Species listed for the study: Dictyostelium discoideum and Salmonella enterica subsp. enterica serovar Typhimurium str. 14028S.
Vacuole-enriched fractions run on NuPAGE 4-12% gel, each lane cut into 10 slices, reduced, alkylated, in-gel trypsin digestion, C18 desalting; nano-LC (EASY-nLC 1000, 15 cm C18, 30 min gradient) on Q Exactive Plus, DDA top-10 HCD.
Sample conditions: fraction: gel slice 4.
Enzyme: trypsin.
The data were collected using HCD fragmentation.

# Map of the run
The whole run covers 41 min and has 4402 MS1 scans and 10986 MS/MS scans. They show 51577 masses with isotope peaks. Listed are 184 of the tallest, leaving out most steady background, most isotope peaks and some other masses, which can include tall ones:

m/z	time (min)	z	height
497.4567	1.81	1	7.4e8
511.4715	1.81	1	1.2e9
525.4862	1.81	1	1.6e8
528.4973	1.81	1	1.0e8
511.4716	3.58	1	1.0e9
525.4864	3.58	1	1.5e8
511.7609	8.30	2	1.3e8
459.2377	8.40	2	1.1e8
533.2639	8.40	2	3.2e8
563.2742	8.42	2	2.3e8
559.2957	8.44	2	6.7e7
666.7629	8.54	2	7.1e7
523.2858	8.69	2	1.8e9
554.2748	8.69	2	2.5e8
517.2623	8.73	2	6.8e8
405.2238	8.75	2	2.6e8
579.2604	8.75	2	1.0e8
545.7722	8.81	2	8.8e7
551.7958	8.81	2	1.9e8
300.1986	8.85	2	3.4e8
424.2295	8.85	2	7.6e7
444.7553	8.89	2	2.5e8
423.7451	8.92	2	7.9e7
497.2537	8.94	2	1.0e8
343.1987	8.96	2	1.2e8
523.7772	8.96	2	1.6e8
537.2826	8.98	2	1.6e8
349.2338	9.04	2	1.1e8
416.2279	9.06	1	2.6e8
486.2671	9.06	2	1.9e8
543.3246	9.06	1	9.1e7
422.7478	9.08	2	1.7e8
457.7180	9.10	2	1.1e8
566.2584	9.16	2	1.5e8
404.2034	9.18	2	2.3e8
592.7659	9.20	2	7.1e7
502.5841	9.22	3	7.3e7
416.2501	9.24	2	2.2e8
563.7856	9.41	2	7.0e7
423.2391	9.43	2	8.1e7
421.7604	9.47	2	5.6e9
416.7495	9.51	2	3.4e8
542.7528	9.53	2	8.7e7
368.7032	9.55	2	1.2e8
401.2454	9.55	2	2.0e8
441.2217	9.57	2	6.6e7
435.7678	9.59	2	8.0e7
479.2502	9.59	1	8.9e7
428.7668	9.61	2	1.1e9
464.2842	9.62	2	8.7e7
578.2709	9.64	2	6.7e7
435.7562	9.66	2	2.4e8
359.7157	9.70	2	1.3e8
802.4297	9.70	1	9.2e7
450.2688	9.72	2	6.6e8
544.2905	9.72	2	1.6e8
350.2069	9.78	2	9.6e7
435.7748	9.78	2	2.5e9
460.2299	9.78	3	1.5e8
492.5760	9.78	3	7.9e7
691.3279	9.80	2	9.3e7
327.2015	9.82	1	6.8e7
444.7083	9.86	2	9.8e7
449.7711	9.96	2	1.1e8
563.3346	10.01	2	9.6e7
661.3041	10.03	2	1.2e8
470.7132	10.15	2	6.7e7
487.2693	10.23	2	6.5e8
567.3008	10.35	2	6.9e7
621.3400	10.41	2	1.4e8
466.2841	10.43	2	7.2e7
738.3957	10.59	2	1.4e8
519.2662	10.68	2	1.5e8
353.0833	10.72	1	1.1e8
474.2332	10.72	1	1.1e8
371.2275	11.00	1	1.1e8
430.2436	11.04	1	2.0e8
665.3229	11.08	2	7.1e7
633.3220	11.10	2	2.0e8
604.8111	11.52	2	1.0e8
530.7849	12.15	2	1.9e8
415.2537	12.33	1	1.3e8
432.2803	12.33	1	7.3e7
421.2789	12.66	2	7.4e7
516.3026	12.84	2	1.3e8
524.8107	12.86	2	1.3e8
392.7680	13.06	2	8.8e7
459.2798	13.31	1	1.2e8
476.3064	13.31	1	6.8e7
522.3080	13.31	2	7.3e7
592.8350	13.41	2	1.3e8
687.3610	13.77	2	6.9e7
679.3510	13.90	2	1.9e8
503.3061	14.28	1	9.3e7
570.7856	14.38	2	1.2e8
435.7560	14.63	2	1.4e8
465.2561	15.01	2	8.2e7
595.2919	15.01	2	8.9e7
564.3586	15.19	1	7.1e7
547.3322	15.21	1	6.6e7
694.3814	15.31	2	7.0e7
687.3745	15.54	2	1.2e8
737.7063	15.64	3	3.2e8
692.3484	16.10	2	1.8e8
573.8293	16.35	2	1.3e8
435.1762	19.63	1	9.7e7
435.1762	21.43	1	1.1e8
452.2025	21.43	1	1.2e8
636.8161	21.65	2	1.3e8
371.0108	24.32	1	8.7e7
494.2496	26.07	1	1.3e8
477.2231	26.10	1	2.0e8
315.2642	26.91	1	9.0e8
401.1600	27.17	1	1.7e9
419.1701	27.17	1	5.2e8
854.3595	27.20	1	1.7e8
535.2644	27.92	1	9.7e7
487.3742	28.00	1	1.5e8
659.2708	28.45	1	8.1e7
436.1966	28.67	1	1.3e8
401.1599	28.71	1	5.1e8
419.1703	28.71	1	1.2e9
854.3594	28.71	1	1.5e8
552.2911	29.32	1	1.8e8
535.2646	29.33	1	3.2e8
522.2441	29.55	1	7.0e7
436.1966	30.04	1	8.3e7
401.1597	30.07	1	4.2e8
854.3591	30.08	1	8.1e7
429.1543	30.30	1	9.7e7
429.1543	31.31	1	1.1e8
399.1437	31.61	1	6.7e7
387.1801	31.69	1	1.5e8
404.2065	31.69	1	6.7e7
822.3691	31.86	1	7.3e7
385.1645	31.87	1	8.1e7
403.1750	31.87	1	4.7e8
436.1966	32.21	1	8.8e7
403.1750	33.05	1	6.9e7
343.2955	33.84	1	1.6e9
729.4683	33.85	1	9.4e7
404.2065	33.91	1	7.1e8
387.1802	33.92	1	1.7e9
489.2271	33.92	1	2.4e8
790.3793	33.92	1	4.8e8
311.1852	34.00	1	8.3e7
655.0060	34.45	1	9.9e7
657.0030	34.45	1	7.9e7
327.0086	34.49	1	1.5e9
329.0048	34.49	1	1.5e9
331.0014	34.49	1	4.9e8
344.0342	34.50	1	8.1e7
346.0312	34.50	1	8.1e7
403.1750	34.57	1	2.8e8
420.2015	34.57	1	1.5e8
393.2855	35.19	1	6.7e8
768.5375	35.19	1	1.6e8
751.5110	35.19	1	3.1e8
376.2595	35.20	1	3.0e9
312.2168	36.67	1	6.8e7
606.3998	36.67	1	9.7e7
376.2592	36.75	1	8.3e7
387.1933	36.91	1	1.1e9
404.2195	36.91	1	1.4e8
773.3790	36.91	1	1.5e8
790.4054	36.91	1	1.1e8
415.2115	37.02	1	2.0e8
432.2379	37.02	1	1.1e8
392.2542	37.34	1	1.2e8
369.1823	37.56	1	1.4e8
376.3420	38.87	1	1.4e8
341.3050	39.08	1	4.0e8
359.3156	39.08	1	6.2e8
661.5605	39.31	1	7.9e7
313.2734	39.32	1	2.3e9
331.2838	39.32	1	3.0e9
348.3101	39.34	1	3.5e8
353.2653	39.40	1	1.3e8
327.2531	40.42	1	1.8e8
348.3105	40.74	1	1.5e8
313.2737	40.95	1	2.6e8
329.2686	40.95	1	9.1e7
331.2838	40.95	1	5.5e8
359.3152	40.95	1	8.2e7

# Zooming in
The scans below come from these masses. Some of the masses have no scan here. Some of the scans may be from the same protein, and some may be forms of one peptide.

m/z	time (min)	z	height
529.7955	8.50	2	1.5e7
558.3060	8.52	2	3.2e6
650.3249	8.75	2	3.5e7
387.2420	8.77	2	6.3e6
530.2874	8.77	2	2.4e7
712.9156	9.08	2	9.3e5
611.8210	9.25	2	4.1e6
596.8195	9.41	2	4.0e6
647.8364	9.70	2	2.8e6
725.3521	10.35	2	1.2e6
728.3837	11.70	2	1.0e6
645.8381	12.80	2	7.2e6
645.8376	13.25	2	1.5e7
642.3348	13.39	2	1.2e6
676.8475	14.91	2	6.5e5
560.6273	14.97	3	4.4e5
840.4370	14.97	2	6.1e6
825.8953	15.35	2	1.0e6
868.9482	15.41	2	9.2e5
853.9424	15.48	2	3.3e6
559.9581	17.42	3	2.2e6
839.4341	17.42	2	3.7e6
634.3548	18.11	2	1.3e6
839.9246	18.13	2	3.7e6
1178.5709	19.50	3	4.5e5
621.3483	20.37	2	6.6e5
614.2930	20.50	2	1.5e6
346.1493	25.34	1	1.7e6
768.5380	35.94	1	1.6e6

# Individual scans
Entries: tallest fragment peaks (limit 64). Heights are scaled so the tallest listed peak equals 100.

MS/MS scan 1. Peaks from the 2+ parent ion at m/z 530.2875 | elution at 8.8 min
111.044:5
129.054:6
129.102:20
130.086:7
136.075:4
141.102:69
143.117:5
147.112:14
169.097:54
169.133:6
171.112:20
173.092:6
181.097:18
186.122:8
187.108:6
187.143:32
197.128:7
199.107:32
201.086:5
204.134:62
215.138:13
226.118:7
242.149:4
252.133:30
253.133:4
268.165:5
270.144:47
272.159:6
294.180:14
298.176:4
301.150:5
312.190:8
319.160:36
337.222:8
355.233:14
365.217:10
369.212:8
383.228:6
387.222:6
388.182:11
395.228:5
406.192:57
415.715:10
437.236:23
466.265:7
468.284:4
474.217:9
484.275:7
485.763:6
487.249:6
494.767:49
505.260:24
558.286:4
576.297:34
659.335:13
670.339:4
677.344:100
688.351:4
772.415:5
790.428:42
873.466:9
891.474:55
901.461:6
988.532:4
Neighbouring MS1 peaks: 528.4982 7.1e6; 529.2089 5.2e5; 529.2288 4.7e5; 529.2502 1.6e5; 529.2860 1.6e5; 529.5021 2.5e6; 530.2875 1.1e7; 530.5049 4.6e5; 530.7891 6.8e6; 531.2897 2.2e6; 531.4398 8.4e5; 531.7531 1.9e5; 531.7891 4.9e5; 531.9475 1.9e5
Plausible peptides: {"APTITAVSN[+0.9840]GK": 0.99}
Explained peaks: 677.344 y7, 141.102 a2, 204.134 y2, 406.192 y4, 891.474 y9, 169.097 b2, 494.767 y10++, 270.144 b3, 790.428 y8, 319.160 y3, 576.297 y6, 187.143 internal TI-CO, 199.107 internal PT, 252.133 b3-H2O, 505.260 y5, 437.236 y9-H2O++, 129.102 y1-H2O, 171.112 internal AV, 181.097 internal PT-H2O, 355.233 a4, 294.180 internal PTI-H2O, 147.112 y1, 215.138 internal TI, 659.335 y7-H2O, 388.182 y4-H2O, 365.217 b4-H2O, 873.466 y9-H2O, 312.190 internal PTI, 186.122 y2-H2O, 130.086 y1-NH3, 197.128 internal TI-H2O, 484.275 b5, 466.265 b5-H2O, 485.763 y10-H2O++, 272.159 internal TAV, 487.249 y5-H2O, 187.108 y2-NH3, 383.228 b4, 173.092 internal TA, 387.222 internal TITA, 772.415 y8-H2O, 143.117 internal AV-CO, 301.150 y3-H2O, 988.532 y10, 558.286 y6-H2O, 242.149 a3, 253.133 y5++

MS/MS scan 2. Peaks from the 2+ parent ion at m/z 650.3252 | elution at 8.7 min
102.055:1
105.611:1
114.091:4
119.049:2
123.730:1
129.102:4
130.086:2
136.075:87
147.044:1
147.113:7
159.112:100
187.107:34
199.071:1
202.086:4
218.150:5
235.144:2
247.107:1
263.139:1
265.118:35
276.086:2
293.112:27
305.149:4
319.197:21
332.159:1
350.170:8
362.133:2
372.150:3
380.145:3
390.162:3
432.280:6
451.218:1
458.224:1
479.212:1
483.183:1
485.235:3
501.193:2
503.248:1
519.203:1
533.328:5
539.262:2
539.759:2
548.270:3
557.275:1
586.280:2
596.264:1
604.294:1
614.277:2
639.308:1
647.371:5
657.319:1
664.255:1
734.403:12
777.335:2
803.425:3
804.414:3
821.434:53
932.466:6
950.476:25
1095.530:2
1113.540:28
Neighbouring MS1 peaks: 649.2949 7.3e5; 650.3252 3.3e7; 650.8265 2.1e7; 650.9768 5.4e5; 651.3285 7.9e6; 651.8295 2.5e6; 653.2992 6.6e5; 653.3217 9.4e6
Plausible peptides: {"SVYESSNTITAK": 0.99}
Explained peaks: 159.112 a2, 136.075 imm Y, 821.434 y8, 265.118 internal YE-CO, 187.107 b2, 1113.540 y10, 293.112 internal YE, 950.476 y9, 319.197 y3, 734.403 y7, 350.170 b3, 147.113 y1, 932.466 y9-H2O, 432.280 y4, 218.150 y2, 647.371 y6, 533.328 y5, 129.102 y1-H2O, 380.145 internal YES, 548.270 y10-H2O++, 803.425 y8-H2O, 390.162 internal SSNT, 804.414 y8-NH3, 1095.530 y10-H2O, 130.086 y1-NH3, 235.144 internal VY-CO, 362.133 internal YES-H2O, 263.139 internal VY, 332.159 b3-H2O, 479.212 b4, 557.275 y10++, 102.055 imm E, 451.218 a4

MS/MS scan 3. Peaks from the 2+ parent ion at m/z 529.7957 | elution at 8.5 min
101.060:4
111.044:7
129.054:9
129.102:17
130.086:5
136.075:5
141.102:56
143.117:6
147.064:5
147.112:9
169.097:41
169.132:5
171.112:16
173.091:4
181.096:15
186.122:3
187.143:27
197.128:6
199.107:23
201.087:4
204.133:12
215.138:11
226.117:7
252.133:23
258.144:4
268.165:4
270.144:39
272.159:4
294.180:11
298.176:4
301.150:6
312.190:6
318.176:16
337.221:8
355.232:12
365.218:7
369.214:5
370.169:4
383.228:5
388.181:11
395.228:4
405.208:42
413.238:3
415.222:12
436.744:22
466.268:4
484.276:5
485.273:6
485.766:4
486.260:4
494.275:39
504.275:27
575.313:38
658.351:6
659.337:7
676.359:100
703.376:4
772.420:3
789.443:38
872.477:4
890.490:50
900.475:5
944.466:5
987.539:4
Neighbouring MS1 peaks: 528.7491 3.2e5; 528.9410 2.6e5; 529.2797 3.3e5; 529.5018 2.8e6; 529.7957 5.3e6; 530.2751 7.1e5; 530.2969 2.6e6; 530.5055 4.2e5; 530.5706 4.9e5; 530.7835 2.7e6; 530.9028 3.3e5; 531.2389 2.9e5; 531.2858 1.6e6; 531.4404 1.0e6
Relative to scan 1, the neutral mass is about 0.98 Da lighter. The peaks in common include scan 1's b2, b3, b4, b5, y1 and y2. Shifted by that mass: scan 1's y3 to 318.176, y4 to 405.208, y5 to 504.275, y6 to 575.313, y7 to 676.359.
Plausible peptides: {"APTITAVSNGK": 0.99}
Explained peaks: 676.359 y7, 141.102 a2, 890.490 y9, 405.208 y4, 169.097 b2, 494.275 y10++, 270.144 b3, 575.313 y6, 789.443 y8, 504.275 y5, 187.143 internal TI-CO, 252.133 b3-H2O, 199.107 internal PT, 436.744 y9-H2O++, 129.102 y1-H2O, 318.176 y3, 171.112 internal AV, 181.096 internal PT-H2O, 355.232 a4, 204.133 y2, 388.181 y4-NH3, 294.180 internal PTI-H2O, 215.138 internal TI, 147.112 y1, 659.337 y7-NH3, 365.218 b4-H2O, 197.128 internal TI-H2O, 143.117 internal AV-CO, 301.150 y3-NH3, 485.273 y10-H2O++, 312.190 internal PTI, 658.351 y7-H2O, 130.086 y1-NH3, 383.228 b4, 484.276 b5, 395.228 y8++, 872.477 y9-H2O, 485.766 y10-NH3++, 173.091 internal TA, 272.159 internal TAV, 466.268 b5-H2O, 486.260 y5-H2O, 987.539 y10, 258.144 internal AVS, 186.122 y2-H2O, 413.238 internal PTIT, 772.420 y8-NH3

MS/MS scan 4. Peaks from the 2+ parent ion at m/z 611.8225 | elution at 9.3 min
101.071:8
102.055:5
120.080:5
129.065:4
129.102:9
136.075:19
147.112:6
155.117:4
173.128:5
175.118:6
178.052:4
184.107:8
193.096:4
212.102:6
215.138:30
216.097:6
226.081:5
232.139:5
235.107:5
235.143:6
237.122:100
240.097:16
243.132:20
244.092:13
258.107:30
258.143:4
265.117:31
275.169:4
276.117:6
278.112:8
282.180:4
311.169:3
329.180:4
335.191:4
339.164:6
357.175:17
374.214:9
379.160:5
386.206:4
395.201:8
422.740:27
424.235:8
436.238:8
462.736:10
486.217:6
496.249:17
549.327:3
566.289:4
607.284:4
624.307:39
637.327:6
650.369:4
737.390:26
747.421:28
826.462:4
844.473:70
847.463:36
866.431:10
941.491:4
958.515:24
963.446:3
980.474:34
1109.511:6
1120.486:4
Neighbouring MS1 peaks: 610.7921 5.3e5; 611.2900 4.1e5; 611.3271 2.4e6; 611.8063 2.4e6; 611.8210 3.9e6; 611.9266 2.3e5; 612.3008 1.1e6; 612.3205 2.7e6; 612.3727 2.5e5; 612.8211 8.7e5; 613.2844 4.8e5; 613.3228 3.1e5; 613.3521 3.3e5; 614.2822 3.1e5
Plausible peptides: {"TYNPPTITSTK": 0.90}
Explained peaks: 237.122 a2, 844.473 y8, 265.117 b2, 215.138 internal TI, 747.421 y7, 422.740 y8++, 958.515 y9, 136.075 imm Y, 129.102 y1-H2O, 374.214 y7++, 436.238 y4, 278.112 internal YN, 184.107 internal NP-CO, 147.112 y1, 212.102 internal NP, 379.160 b3, 941.491 y9-NH3, 650.369 y6, 335.191 y3, 826.462 y8-H2O, 549.327 y5

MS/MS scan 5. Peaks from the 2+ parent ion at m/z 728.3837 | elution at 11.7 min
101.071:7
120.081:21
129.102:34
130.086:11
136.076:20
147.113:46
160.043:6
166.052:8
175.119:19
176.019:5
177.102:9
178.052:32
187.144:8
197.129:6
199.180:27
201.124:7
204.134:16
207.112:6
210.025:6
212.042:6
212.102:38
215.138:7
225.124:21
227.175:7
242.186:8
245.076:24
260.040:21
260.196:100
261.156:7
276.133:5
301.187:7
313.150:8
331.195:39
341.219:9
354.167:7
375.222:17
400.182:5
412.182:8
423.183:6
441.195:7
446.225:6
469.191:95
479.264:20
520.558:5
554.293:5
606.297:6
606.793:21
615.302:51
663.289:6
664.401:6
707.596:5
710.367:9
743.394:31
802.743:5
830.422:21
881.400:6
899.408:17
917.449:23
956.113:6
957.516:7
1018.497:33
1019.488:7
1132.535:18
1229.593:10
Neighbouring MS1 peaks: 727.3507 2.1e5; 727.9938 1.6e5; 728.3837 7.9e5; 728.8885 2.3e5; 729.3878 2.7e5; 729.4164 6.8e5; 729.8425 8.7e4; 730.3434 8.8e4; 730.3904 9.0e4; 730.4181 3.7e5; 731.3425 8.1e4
Plausible peptides: {"LLPNTSSPLSDPSK": 0.90}
Explained peaks: 615.302 y12++, 147.113 y1, 331.195 y3, 129.102 y1-H2O, 1018.497 y10, 743.394 y7, 199.180 a2, 917.449 y9, 606.793 y12-NH3++, 830.422 y8, 1132.535 y11, 130.086 y1-NH3, 1229.593 y12, 313.150 internal PNT, 227.175 b2, 606.297 y12-H2O++, 446.225 y4, 400.182 internal PNTS

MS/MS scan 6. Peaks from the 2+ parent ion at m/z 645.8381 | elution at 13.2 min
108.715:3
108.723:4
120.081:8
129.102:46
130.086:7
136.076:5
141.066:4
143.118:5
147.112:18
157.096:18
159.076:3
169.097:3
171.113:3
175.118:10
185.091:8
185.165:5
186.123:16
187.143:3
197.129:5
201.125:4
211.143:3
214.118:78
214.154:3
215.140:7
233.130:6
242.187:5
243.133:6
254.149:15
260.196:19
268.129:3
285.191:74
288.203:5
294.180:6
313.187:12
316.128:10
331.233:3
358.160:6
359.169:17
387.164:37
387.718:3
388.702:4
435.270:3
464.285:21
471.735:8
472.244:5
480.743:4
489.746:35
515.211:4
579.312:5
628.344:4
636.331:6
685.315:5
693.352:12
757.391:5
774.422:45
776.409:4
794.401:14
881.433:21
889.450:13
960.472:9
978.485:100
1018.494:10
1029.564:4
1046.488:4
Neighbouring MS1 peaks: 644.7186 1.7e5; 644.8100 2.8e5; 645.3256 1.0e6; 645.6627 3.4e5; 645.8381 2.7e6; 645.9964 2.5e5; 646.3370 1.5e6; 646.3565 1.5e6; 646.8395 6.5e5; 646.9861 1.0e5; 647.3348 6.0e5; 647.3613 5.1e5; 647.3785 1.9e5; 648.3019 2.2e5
Plausible peptides: {"VGGVPSTGGN[+0.9840]GLFK": 0.99}
Explained peaks: 978.485 y10, 214.118 b3, 285.191 a4, 129.102 a2, 489.746 y10++, 464.285 y4, 881.433 y9, 157.096 b2, 147.112 y1, 186.123 a3, 254.149 internal GVP, 794.401 y8, 313.187 b4, 693.352 y7, 960.472 y10-H2O, 185.091 internal PS, 120.081 imm F, 130.086 y1-NH3, 294.180 y2, 636.331 y6, 143.118 internal GL-CO, 579.312 y5, 197.129 internal VP, 480.743 y10-H2O++, 515.211 internal PSTGGN[+0.9840], 388.702 y8-H2O++, 141.066 internal TG-H2O, 159.076 internal TG, 171.113 internal GL

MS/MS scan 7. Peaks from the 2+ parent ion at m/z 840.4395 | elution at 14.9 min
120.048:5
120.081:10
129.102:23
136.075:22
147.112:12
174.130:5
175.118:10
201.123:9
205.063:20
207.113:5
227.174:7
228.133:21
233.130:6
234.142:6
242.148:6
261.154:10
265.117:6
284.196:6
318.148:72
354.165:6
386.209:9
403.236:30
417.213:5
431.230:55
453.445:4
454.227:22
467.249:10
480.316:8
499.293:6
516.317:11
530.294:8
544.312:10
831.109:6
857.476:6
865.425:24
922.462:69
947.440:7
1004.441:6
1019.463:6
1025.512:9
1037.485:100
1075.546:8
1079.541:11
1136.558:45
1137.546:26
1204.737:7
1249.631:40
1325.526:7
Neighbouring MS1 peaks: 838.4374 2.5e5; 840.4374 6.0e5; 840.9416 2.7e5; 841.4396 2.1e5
Plausible peptides: {"IGM[+15.9949]ILVDGPSNISGYK": 0.99}
Explained peaks: 1037.485 y10, 318.148 b3, 922.462 y9, 431.230 b4, 1136.558 y11, 1249.631 y12, 403.236 a4, 865.425 y8, 129.102 y1-H2O, 454.227 y4, 136.075 imm Y, 228.133 internal NI, 205.063 internal GM[+15.9949], 147.112 y1, 516.317 a5, 544.312 b5, 201.123 internal IS, 480.316 b5-CH4SO, 227.174 internal IL, 1019.463 y10-H2O

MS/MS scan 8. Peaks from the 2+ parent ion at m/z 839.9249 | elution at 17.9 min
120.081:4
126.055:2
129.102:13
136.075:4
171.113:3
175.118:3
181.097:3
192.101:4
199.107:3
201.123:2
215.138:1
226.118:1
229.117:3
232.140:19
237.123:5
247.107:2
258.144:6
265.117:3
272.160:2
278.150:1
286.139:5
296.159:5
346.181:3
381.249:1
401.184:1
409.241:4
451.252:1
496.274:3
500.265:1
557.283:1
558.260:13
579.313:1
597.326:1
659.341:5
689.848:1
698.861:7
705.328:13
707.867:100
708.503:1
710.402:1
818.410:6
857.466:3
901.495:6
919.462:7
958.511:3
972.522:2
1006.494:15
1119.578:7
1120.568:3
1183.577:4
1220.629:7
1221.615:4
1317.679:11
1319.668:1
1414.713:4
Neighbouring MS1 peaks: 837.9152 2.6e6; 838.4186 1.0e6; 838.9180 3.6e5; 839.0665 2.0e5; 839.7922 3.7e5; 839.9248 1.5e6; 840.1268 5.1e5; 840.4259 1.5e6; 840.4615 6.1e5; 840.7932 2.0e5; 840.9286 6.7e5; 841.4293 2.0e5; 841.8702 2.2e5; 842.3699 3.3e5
Plausible peptides: {"YTPPTLSTIFPNN[+0.9840]GR": 0.65, "YTPPTLSTIFPN[+0.9840]NGR": 0.30}
The site of the modification is ambiguous.
Explained peaks under the best match: 707.867 y13++, 232.140 y2, 1006.494 y9, 705.328 y6, 558.260 y5, 1317.679 y12, 1119.578 y10, 1220.629 y11, 698.861 y13-H2O++, 919.462 y8, 818.410 y7, 659.341 y12++, 237.123 a2, 296.159 internal TPP, 409.241 internal PPTL, 136.075 imm Y, 120.081 imm F, 1414.713 y13, 496.274 internal PPTLS, 171.113 internal TP-CO, 199.107 internal TP, 175.118 y1, 181.097 internal TP-H2O, 265.117 b2, 247.107 b2-H2O, 201.123 internal LS, 597.326 internal PPTLST, 215.138 internal TL, 278.150 internal TPP-H2O

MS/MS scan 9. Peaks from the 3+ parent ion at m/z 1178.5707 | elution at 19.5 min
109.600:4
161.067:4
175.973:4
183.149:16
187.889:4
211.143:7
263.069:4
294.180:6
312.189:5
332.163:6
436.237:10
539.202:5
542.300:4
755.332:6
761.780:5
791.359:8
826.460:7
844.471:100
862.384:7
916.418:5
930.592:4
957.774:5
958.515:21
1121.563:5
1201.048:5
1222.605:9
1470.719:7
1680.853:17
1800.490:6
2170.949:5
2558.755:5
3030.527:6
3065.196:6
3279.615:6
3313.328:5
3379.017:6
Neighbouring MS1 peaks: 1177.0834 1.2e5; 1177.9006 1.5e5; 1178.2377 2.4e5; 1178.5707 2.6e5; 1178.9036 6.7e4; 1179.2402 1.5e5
Plausible peptides: {"ASTGVDM[+15.9949]IYLDNQGNQQPITFTYNPPTITSTK selected as M+2": 0.60, "something unlisted": 0.40}
Explained peaks: 844.471 y8, 958.515 y9, 1680.853 y15, 183.149 internal PI-CO, 436.237 y4, 1222.605 y11, 791.359 b8, 1470.719 y13, 211.143 internal PI, 826.460 y8-H2O, 294.180 internal PIT-H2O, 312.189 internal PIT, 1121.563 y10, 263.069 internal DM[+15.9949]

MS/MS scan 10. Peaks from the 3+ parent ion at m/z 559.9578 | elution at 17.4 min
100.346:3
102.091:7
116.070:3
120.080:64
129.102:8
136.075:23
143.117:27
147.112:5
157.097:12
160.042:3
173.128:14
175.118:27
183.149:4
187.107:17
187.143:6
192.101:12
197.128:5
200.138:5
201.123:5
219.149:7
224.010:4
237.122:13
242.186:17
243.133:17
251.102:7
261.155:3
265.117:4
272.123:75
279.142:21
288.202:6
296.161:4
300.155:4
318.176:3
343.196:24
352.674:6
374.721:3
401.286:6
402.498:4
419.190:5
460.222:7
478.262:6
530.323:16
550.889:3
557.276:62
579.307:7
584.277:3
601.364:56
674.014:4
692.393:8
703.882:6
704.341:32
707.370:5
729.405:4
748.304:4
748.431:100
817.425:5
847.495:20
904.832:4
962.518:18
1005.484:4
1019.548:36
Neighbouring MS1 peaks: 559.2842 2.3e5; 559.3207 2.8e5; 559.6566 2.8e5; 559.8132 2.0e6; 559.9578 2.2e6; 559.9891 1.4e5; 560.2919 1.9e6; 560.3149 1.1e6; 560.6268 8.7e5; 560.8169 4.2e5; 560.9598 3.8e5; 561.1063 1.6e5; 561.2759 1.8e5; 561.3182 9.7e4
Plausible peptides: {"YTPPTLSTIFPNNGR": 0.90}
Explained peaks: 120.080 imm F, 557.276 y5, 704.341 y6, 175.118 y1, 136.075 imm Y, 279.142 y5++, 237.122 a2, 460.222 y4, 352.674 y6++, 707.370 y13++, 817.425 y7, 265.117 b2
Likely interfering peptide: VGDVFAEIIR, charge 2, m/z 559.81; its peaks: 157.097 b2, 272.123 b3, 288.202 y2, 401.286 y3, 530.323 y4, 601.364 y5, 748.431 y6, 847.495 y7, 962.518 y8, 1019.548 y9

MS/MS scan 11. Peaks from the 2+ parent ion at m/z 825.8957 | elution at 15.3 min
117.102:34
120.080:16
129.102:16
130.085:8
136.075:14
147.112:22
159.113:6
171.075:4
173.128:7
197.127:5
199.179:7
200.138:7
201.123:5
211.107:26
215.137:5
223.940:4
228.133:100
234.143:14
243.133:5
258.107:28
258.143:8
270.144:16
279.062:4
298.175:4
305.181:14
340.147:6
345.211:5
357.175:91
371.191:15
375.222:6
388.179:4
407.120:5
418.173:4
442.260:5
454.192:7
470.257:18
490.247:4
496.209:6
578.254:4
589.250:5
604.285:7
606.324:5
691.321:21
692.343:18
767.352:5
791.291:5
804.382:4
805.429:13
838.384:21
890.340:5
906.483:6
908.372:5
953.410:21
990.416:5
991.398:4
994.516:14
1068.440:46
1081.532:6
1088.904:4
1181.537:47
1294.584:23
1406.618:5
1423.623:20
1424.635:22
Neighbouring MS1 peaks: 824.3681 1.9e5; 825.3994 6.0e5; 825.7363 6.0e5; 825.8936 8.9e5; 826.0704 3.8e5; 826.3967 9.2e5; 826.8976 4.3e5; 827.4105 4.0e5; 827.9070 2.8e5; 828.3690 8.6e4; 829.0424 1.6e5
Plausible peptides: {"VQEIIDDFSNDVEK": 0.99}
Explained peaks: 228.133 b2, 357.175 b3, 1181.537 y10, 1068.440 y9, 258.107 internal QE, 211.107 b2-NH3, 147.112 y1, 691.321 y6, 838.384 y7, 953.410 y8, 470.257 b4, 120.080 imm F, 129.102 y1-H2O, 371.191 internal QEI, 130.085 y1-NH3, 258.143 y2-H2O, 200.138 a2, 604.285 y5, 375.222 y3, 340.147 b3-NH3, 215.137 internal EI-CO, 1406.618 y12-NH3, 442.260 a4, 767.352 y13-H2O++, 243.133 internal EI, 490.247 y4

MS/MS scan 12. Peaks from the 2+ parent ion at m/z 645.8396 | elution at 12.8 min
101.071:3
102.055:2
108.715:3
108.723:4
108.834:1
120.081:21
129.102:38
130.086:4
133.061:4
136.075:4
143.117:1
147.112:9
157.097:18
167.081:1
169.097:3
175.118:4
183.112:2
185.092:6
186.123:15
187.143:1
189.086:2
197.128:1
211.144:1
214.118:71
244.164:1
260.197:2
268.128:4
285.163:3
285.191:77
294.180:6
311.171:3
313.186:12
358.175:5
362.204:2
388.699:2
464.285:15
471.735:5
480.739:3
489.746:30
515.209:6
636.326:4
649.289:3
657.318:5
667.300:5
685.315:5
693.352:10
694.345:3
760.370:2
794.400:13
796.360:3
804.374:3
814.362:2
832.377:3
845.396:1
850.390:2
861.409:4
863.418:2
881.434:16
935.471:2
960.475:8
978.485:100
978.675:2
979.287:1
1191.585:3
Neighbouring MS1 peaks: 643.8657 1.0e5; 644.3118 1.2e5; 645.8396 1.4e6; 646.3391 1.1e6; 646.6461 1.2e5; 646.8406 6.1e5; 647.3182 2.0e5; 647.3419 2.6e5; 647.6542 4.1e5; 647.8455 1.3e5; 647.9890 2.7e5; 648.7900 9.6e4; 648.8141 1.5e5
The same precursor as scan 6 and at about the same time. The peaks in common include that scan's y2, y4, y6, y7, y8, y9, y10 and y10++.
Plausible peptides: {"VGGVPSTGGN[+0.9840]GLFK": 0.98}
Explained peaks: 978.485 y10, 285.191 a4, 214.118 b3, 129.102 a2, 489.746 y10++, 120.081 imm F, 157.097 b2, 881.434 y9, 464.285 y4, 186.123 a3, 794.400 y8, 313.186 b4, 693.352 y7, 147.112 y1, 960.475 y10-H2O, 294.180 y2, 515.209 internal PSTGGN[+0.9840], 185.092 internal PS, 130.086 y1-NH3, 636.326 y6, 694.345 b9-H2O, 1191.585 y13, 480.739 y10-H2O++, 311.171 internal GGVP, 388.699 y8-H2O++, 863.418 y9-H2O, 189.086 internal ST, 167.081 internal PS-H2O, 197.128 internal VP

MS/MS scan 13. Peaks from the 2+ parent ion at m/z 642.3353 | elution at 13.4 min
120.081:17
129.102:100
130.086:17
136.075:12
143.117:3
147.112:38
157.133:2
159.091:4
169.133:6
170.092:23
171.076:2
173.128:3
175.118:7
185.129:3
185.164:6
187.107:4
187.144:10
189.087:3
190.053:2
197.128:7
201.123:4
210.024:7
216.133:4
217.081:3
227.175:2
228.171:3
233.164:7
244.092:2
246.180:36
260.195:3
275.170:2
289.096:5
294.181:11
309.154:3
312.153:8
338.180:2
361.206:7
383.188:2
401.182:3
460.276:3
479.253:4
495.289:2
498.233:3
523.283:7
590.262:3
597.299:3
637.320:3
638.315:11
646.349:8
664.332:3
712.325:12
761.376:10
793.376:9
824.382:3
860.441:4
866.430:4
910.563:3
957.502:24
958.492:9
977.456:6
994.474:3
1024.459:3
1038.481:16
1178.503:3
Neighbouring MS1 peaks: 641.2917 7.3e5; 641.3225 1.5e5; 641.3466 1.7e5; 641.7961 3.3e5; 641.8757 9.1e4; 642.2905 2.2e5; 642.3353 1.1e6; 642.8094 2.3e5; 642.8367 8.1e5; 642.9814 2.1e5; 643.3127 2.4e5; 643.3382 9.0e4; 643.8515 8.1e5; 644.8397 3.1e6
Plausible peptides: {"[-17.0265]-QSKPVDWVDVK": 0.99}
Explained peaks: 129.102 y1-H2O, 147.112 y1, 246.180 y2, 957.502 y8, 130.086 y1-NH3, 1038.481 b9, 712.325 internal PVDWVD, 638.315 b6, 761.376 y6, 646.349 y5, 312.153 internal PVD, 523.283 b5, 361.206 y3, 159.091 imm W, 860.441 y7, 479.253 y8++, 228.171 y2-H2O, 309.154 b3-H2O, 498.233 internal PVDW, 824.382 b7, 597.299 internal PVDWV, 460.276 y4, 401.182 internal VDW, 495.289 a5, 171.076 a2

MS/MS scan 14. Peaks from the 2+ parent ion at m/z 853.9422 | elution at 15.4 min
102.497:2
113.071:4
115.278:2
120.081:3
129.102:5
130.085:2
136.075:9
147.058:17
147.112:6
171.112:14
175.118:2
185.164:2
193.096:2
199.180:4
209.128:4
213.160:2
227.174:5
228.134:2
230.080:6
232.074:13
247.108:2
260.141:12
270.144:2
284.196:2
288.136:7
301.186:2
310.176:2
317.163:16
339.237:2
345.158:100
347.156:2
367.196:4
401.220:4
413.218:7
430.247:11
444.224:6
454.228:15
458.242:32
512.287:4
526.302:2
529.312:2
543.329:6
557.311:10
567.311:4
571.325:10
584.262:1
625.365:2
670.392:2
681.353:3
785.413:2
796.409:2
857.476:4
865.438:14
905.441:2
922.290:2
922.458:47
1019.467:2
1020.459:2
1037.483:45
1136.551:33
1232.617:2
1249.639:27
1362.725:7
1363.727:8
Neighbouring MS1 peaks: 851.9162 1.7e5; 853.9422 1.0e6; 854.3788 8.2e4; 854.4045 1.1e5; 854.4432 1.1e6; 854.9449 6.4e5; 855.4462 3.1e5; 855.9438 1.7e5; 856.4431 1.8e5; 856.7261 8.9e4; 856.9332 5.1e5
Relative to scan 7, this peptide measures about 27.01 Da heavier. Recurring here: scan 7's y1, y4, y8, y9, y10, y11 and y12. Shifted by that mass: scan 7's b3 to 345.158, b4 to 458.242, b5 to 571.325.
Plausible peptides: {"[+43.0058]-IGMILVDGPSNISGYK": 0.70, "something unlisted": 0.30}
Explained peaks: 345.158 b3, 922.458 y9, 1037.483 y10, 1136.551 y11, 458.242 b4, 1249.639 y12, 317.163 a3, 454.228 y4, 865.438 y8, 430.247 a4, 571.325 b5, 136.075 imm Y, 1363.727 y13 isotope, 1362.725 y13, 147.112 y1, 543.329 a5, 227.174 internal IL, 129.102 a1, 199.180 internal IL-CO, 367.196 y3, 567.311 y5, 681.353 y6, 1020.459 y10-NH3, 130.085 y1-NH3, 670.392 b6, 1019.467 y10-H2O, 1232.617 y12-NH3, 310.176 y2, 228.134 internal NI, 185.164 internal LV-CO, 905.441 y9-NH3, 213.160 internal LV, 785.413 b7

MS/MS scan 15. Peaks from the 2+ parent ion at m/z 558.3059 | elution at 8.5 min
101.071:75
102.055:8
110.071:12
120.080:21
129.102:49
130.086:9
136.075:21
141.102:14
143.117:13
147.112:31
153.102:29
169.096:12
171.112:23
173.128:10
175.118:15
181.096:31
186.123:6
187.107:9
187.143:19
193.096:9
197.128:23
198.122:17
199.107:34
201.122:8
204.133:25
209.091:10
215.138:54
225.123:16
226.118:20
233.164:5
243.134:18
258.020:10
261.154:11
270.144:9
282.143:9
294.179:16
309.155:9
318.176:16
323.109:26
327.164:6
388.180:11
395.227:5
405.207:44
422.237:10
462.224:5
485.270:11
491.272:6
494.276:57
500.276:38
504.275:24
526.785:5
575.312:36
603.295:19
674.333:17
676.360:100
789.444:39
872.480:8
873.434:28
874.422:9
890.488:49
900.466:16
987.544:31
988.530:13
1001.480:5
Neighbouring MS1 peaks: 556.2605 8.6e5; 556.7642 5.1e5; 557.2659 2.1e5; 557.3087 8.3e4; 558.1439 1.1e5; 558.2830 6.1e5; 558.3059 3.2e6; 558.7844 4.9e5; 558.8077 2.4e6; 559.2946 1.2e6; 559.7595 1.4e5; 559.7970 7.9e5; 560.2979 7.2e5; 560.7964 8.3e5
Relative to scan 3, this peptide measures about 57.02 Da heavier. Shared peaks include that scan's y5, y6, y7, y8, y8++, y9, y10 and y10++. Shifted by that mass: scan 3's b2 to 226.118, b3 to 327.164.
Plausible peptides: {"[+57.0215]-APTITAVSNGK": 0.75, "something unlisted": 0.25}
Explained peaks: 676.360 y7, 101.071 a1, 494.276 y10++, 215.138 internal TI, 129.102 y1-H2O, 890.488 y9, 405.207 y4, 789.444 y8, 575.312 y6, 199.107 internal PT, 181.096 internal PT-H2O, 987.544 y10, 147.112 y1, 204.133 y2, 504.275 y5, 171.112 internal AV, 197.128 internal TI-H2O, 226.118 b2, 187.143 internal TI-CO, 198.122 a2, 318.176 y3, 143.117 internal AV-CO, 388.180 y4-NH3, 485.270 y10-H2O++, 422.237 b4-H2O, 130.086 y1-NH3, 309.155 b3-H2O, 187.107 y2-NH3, 872.480 y9-H2O, 327.164 b3, 186.123 y2-H2O, 395.227 y8++

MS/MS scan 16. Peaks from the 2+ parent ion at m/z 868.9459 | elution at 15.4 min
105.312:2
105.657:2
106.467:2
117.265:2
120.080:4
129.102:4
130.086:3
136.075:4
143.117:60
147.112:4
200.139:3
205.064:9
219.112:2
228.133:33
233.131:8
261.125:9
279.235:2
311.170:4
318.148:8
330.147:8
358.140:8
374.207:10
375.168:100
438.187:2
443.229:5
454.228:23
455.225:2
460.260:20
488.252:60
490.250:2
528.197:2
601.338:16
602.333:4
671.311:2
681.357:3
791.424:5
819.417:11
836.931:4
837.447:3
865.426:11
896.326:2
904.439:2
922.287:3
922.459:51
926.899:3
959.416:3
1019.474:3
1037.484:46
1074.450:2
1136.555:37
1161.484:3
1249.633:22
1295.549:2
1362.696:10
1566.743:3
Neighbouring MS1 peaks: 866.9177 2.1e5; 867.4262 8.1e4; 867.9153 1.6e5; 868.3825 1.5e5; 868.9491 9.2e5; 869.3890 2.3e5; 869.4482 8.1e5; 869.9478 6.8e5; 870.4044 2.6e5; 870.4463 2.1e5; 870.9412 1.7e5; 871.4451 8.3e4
Against scan 7, the neutral mass is about 57.01 Da heavier. Shared peaks include that scan's y1, y4, y9, y10, y11 and y12. Shifted by that mass: scan 7's b3 to 375.168, b4 to 488.252, b5 to 601.338.
Plausible peptides: {"[+57.0215]-IGM[+15.9949]ILVDGPSNISGYK": 0.70, "something unlisted": 0.30}
Explained peaks: 375.168 b3, 143.117 a1, 488.252 b4, 922.459 y9, 1037.484 y10, 1136.555 y11, 228.133 b2, 454.228 y4, 1249.633 y12, 460.260 a4, 601.338 b5, 374.207 internal M[+15.9949]IL, 261.125 internal M[+15.9949]I, 205.064 internal GM[+15.9949], 318.148 internal GM[+15.9949]I, 233.131 internal M[+15.9949]I-CO, 311.170 b3-CH4SO, 129.102 y1-H2O, 136.075 imm Y, 147.112 y1, 681.357 y6, 1019.474 y10-H2O, 130.086 y1-NH3, 200.139 a2

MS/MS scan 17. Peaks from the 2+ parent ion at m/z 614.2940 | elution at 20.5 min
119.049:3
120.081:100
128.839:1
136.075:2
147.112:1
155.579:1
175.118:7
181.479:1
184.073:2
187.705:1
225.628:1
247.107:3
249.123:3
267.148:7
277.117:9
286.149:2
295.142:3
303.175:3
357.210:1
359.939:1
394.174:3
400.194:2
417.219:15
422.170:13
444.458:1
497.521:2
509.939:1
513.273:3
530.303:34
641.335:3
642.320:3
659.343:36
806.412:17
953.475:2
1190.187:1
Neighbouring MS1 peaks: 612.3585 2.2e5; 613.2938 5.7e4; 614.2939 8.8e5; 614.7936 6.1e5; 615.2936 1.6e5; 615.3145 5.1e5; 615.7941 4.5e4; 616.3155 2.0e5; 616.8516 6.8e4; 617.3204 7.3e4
Plausible peptides: {"[-17.0265]-QYFFELNQR": 0.99}
Explained peaks: 120.081 imm F, 659.343 y5, 530.303 y4, 806.412 y6, 417.219 y3, 422.170 b3, 277.117 internal FE, 267.148 internal FF-CO, 175.118 y1, 394.174 a3, 303.175 y2, 249.123 internal FE-CO, 247.107 a2, 642.320 y5-NH3, 641.335 y5-H2O, 295.142 internal FF, 513.273 y4-NH3, 136.075 imm Y, 286.149 y2-NH3, 400.194 y3-NH3, 953.475 y7

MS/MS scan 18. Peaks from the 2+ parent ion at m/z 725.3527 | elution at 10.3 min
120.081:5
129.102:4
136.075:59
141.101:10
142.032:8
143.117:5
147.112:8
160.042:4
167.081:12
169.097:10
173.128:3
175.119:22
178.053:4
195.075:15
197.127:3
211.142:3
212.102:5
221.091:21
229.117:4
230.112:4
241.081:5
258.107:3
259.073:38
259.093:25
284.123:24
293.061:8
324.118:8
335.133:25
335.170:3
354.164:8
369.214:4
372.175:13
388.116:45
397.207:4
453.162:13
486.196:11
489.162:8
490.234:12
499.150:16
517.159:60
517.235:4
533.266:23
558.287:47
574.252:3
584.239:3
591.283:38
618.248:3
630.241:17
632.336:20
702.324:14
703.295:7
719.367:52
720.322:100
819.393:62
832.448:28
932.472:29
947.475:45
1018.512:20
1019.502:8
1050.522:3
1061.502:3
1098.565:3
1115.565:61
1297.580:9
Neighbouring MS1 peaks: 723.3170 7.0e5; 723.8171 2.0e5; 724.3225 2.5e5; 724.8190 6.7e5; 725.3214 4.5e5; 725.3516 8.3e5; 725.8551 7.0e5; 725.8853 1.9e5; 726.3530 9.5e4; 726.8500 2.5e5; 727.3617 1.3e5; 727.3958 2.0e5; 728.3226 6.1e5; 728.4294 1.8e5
Plausible peptides: {"YGNPADLSVTQER": 0.99}
Explained peaks: 1115.565 y10, 136.075 imm Y, 719.367 y6, 558.287 y10++, 947.475 y8, 832.448 y7, 335.133 b3, 284.123 internal PAD, 533.266 y4, 175.119 y1, 221.091 b2, 1018.512 y9, 632.336 y5, 486.196 b5-NH3, 397.207 internal PADL, 618.248 b6

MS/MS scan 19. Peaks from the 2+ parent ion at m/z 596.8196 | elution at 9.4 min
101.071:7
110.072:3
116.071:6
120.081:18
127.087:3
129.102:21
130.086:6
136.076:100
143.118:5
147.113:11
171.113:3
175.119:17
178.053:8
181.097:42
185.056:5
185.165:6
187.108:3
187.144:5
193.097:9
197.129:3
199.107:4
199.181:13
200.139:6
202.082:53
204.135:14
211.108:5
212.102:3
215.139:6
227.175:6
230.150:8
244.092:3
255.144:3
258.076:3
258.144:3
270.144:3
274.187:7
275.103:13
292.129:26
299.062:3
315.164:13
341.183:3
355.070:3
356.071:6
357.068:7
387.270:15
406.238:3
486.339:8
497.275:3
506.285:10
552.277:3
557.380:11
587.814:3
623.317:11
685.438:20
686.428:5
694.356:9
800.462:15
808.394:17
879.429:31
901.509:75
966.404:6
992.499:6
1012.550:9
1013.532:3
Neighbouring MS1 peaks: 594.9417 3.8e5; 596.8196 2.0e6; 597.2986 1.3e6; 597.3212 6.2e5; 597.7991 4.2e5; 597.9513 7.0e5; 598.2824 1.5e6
Plausible peptides: {"YQTDQAVIVR": 0.99}
Explained peaks: 136.076 imm Y, 901.509 y8, 292.129 b2, 685.438 y6, 175.119 y1, 800.462 y7, 387.270 y3, 275.103 b2-NH3, 557.380 y5, 506.285 y9-H2O++, 1012.550 y9-NH3, 486.339 y4, 274.187 y2, 101.071 imm Q, 143.118 internal AV-CO, 587.814 precursor-H2O++, 171.113 internal AV, 244.092 internal DQ

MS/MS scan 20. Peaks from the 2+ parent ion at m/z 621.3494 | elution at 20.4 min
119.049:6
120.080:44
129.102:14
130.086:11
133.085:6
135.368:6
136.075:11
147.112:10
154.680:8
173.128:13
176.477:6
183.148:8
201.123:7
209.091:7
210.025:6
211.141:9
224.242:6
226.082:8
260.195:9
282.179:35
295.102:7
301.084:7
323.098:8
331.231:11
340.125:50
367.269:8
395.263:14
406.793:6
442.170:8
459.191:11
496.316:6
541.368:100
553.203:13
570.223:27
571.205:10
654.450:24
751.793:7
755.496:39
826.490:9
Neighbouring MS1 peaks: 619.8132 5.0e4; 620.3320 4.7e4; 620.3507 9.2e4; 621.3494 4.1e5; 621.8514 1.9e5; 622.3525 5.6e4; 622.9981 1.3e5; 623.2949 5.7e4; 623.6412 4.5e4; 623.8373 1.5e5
Plausible peptides: {"[-17.0265]-QNNFTIPLAIK": 0.99}
Explained peaks: 541.368 y5, 340.125 b3, 120.080 imm F, 755.496 y7, 282.179 internal PLA, 570.223 b5-H2O, 654.450 y6, 395.263 internal IPLA, 129.102 y1-H2O, 130.086 y1-NH3, 331.231 y3, 147.112 y1, 571.205 b5-NH3, 260.195 y2, 211.141 internal IP, 323.098 b3-NH3, 226.082 b2, 183.148 internal IP-CO

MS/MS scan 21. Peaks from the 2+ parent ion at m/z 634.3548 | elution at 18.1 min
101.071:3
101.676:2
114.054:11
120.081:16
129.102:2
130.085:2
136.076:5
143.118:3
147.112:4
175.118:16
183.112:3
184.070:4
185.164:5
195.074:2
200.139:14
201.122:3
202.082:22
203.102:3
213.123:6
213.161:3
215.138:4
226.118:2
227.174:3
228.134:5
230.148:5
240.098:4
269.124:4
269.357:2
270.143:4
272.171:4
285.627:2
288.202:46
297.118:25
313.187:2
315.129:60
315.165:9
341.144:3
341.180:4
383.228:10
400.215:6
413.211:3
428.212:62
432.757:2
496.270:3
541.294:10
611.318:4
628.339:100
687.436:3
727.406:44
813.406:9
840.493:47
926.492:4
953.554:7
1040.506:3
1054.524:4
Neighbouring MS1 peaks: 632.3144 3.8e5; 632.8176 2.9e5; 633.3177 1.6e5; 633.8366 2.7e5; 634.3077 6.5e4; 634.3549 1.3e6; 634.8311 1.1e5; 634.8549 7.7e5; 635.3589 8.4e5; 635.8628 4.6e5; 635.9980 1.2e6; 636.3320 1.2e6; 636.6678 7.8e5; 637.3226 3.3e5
Plausible peptides: {"[+42.0106]-ASNLLVPQDIR": 0.99}
Explained peaks: 628.339 y5, 428.212 b4, 315.129 b3, 840.493 y7, 288.202 y2, 727.406 y6, 297.118 b3-H2O, 202.082 internal SN, 175.118 y1, 200.139 internal NL-CO, 114.054 b1, 541.294 b5, 315.165 internal SNL, 400.215 a4, 228.134 internal NL, 185.164 internal LV-CO, 611.318 y5-NH3, 184.070 internal SN-H2O, 227.174 internal LL, 101.071 imm Q, 341.144 internal PQD, 213.161 internal LV, 226.118 internal PQ

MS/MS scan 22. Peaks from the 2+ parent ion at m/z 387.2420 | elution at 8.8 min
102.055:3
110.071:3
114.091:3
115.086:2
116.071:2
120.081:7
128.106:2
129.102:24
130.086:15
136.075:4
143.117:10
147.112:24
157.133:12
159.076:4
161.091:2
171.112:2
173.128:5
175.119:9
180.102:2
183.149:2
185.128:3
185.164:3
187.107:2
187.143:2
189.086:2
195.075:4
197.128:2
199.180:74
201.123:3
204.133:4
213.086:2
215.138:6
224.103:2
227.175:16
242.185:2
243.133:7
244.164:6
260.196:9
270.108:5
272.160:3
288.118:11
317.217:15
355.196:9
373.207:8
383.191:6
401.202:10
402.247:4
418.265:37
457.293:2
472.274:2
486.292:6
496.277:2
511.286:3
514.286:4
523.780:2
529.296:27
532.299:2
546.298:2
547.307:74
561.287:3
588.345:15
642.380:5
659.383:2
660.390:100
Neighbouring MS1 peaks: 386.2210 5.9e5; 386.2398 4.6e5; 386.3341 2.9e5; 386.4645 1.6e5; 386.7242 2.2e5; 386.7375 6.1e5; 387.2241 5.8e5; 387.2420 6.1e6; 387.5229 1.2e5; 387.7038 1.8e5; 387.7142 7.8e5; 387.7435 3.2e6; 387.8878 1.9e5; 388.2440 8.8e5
Plausible peptides: {"ILETIGK": 0.30, "LIETIGK": 0.30, "LLETLGK": 0.30}
The I/L forms fit the peaks equally well.
Explained peaks under the best match: 660.390 y6, 199.180 a2, 547.307 y5, 418.265 y4, 529.296 y5-H2O, 147.112 y1, 129.102 y1-H2O, 227.175 b2, 317.217 y3, 130.086 y1-NH3, 401.202 internal ETIG, 143.117 internal IG-CO, 243.133 internal LE, 215.138 internal TI, 642.380 y6-H2O, 204.133 y2, 272.160 internal TIG, 102.055 imm E, 201.123 y4-NH3++, 187.143 internal TI-CO, 197.128 internal TI-H2O, 171.112 internal IG, 187.107 y2-NH3

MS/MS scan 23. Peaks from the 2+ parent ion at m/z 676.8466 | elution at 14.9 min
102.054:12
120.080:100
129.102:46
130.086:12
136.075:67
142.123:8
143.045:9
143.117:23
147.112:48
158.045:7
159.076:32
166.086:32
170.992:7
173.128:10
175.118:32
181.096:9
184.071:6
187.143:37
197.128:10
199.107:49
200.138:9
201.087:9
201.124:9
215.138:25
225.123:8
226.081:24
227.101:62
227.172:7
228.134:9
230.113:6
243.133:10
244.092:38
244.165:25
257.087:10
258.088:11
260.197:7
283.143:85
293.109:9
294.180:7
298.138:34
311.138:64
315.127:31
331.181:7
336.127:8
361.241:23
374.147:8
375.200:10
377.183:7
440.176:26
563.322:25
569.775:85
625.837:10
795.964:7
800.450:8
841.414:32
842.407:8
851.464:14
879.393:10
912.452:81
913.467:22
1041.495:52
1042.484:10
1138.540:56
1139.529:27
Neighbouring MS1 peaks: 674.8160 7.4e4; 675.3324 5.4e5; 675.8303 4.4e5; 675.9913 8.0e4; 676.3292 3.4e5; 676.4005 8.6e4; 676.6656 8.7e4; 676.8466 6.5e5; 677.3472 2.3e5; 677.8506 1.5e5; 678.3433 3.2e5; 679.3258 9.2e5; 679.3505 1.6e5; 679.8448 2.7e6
Plausible peptides: {"ITPEAYDQFIR": 0.99}
Explained peaks: 120.080 imm F, 569.775 y9++, 912.452 y7, 136.075 imm Y, 1138.540 y9, 1041.495 y8, 187.143 a2, 298.138 internal PEA, 175.118 y1, 841.414 y6, 215.138 b2, 563.322 y4, 102.054 imm E, 197.128 b2-H2O, 294.180 b3-H2O

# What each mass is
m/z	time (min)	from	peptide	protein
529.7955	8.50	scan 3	APTITAVSNGK	csaA
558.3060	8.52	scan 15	[+57.0215]-APTITAVSNGK (uncertain)	csaA, if the peptide is right
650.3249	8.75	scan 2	SVYESSNTITAK	csaA
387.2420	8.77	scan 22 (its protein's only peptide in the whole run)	ILETIGK (I or L uncertain)	omt4 (rests on one peptide)
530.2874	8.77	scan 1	APTITAVSN[+0.9840]GK	csaA
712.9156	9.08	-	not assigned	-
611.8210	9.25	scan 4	TYNPPTITSTK	csaA
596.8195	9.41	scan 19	YQTDQAVIVR	Uncharacterized protein (Q54UV0)
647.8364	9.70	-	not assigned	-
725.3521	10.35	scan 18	YGNPADLSVTQER	Uncharacterized protein (Q54UV0)
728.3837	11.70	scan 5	LLPNTSSPLSDPSK	PROP1-like PPR domain-containing protein (Q54JV7)
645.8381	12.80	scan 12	VGGVPSTGGN[+0.9840]GLFK	csaA
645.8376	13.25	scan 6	VGGVPSTGGN[+0.9840]GLFK	csaA
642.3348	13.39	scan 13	[-17.0265]-QSKPVDWVDVK	crtA
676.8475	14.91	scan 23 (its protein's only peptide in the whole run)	ITPEAYDQFIR	metE (rests on one peptide)
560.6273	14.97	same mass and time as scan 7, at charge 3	IGM[+15.9949]ILVDGPSNISGYK	csaA
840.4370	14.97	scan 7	IGM[+15.9949]ILVDGPSNISGYK	csaA
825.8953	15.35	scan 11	VQEIIDDFSNDVEK	Uncharacterized protein (Q54UV0)
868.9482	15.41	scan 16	[+57.0215]-IGM[+15.9949]ILVDGPSNISGYK (uncertain)	csaA, if the peptide is right
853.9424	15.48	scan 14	[+43.0058]-IGMILVDGPSNISGYK (uncertain)	csaA, if the peptide is right
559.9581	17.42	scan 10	YTPPTLSTIFPNNGR	csaA
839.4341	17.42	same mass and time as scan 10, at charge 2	YTPPTLSTIFPNNGR	csaA
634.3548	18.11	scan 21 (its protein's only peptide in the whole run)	[+42.0106]-ASNLLVPQDIR	HSP20-like chaperone domain-containing protein (Q54QE9) (rests on one peptide)
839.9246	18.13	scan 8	YTPPTLSTIFPNN[+0.9840]GR (site uncertain)	csaA
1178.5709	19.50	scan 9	ASTGVDM[+15.9949]IYLDNQGNQQPITFTYNPPTITSTK selected as M+2 (uncertain)	csaA, if the peptide is right
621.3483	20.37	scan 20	[-17.0265]-QNNFTIPLAIK	PROP1-like PPR domain-containing protein (Q54JV7)
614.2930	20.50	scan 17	[-17.0265]-QYFFELNQR	Uncharacterized protein (Q54UV0)
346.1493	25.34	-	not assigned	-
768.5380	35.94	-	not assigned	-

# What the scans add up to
- Scans 1, 2, 3, 4, 6, 7, 8, 10 and 12: 6 peptides of Contact site A protein (csaA, P08796). These scans cover residues 20-30, 89-133, 248-259 and 281-291 of its 514 residues. Scans 9, 14, 15 and 16 may belong here too.
- Scans 5 and 20: 2 peptides of PROP1-like PPR domain-containing protein (DDB_G0287775, Q54JV7). These scans cover residues 104-117 and 156-166 of its 611 residues.
- Scans 11, 17, 18 and 19: 4 peptides of Uncharacterized protein (DDB_G0280801, Q54UV0). These scans cover residues 241-250, 291-303, 433-441 and 505-518 of its 1254 residues.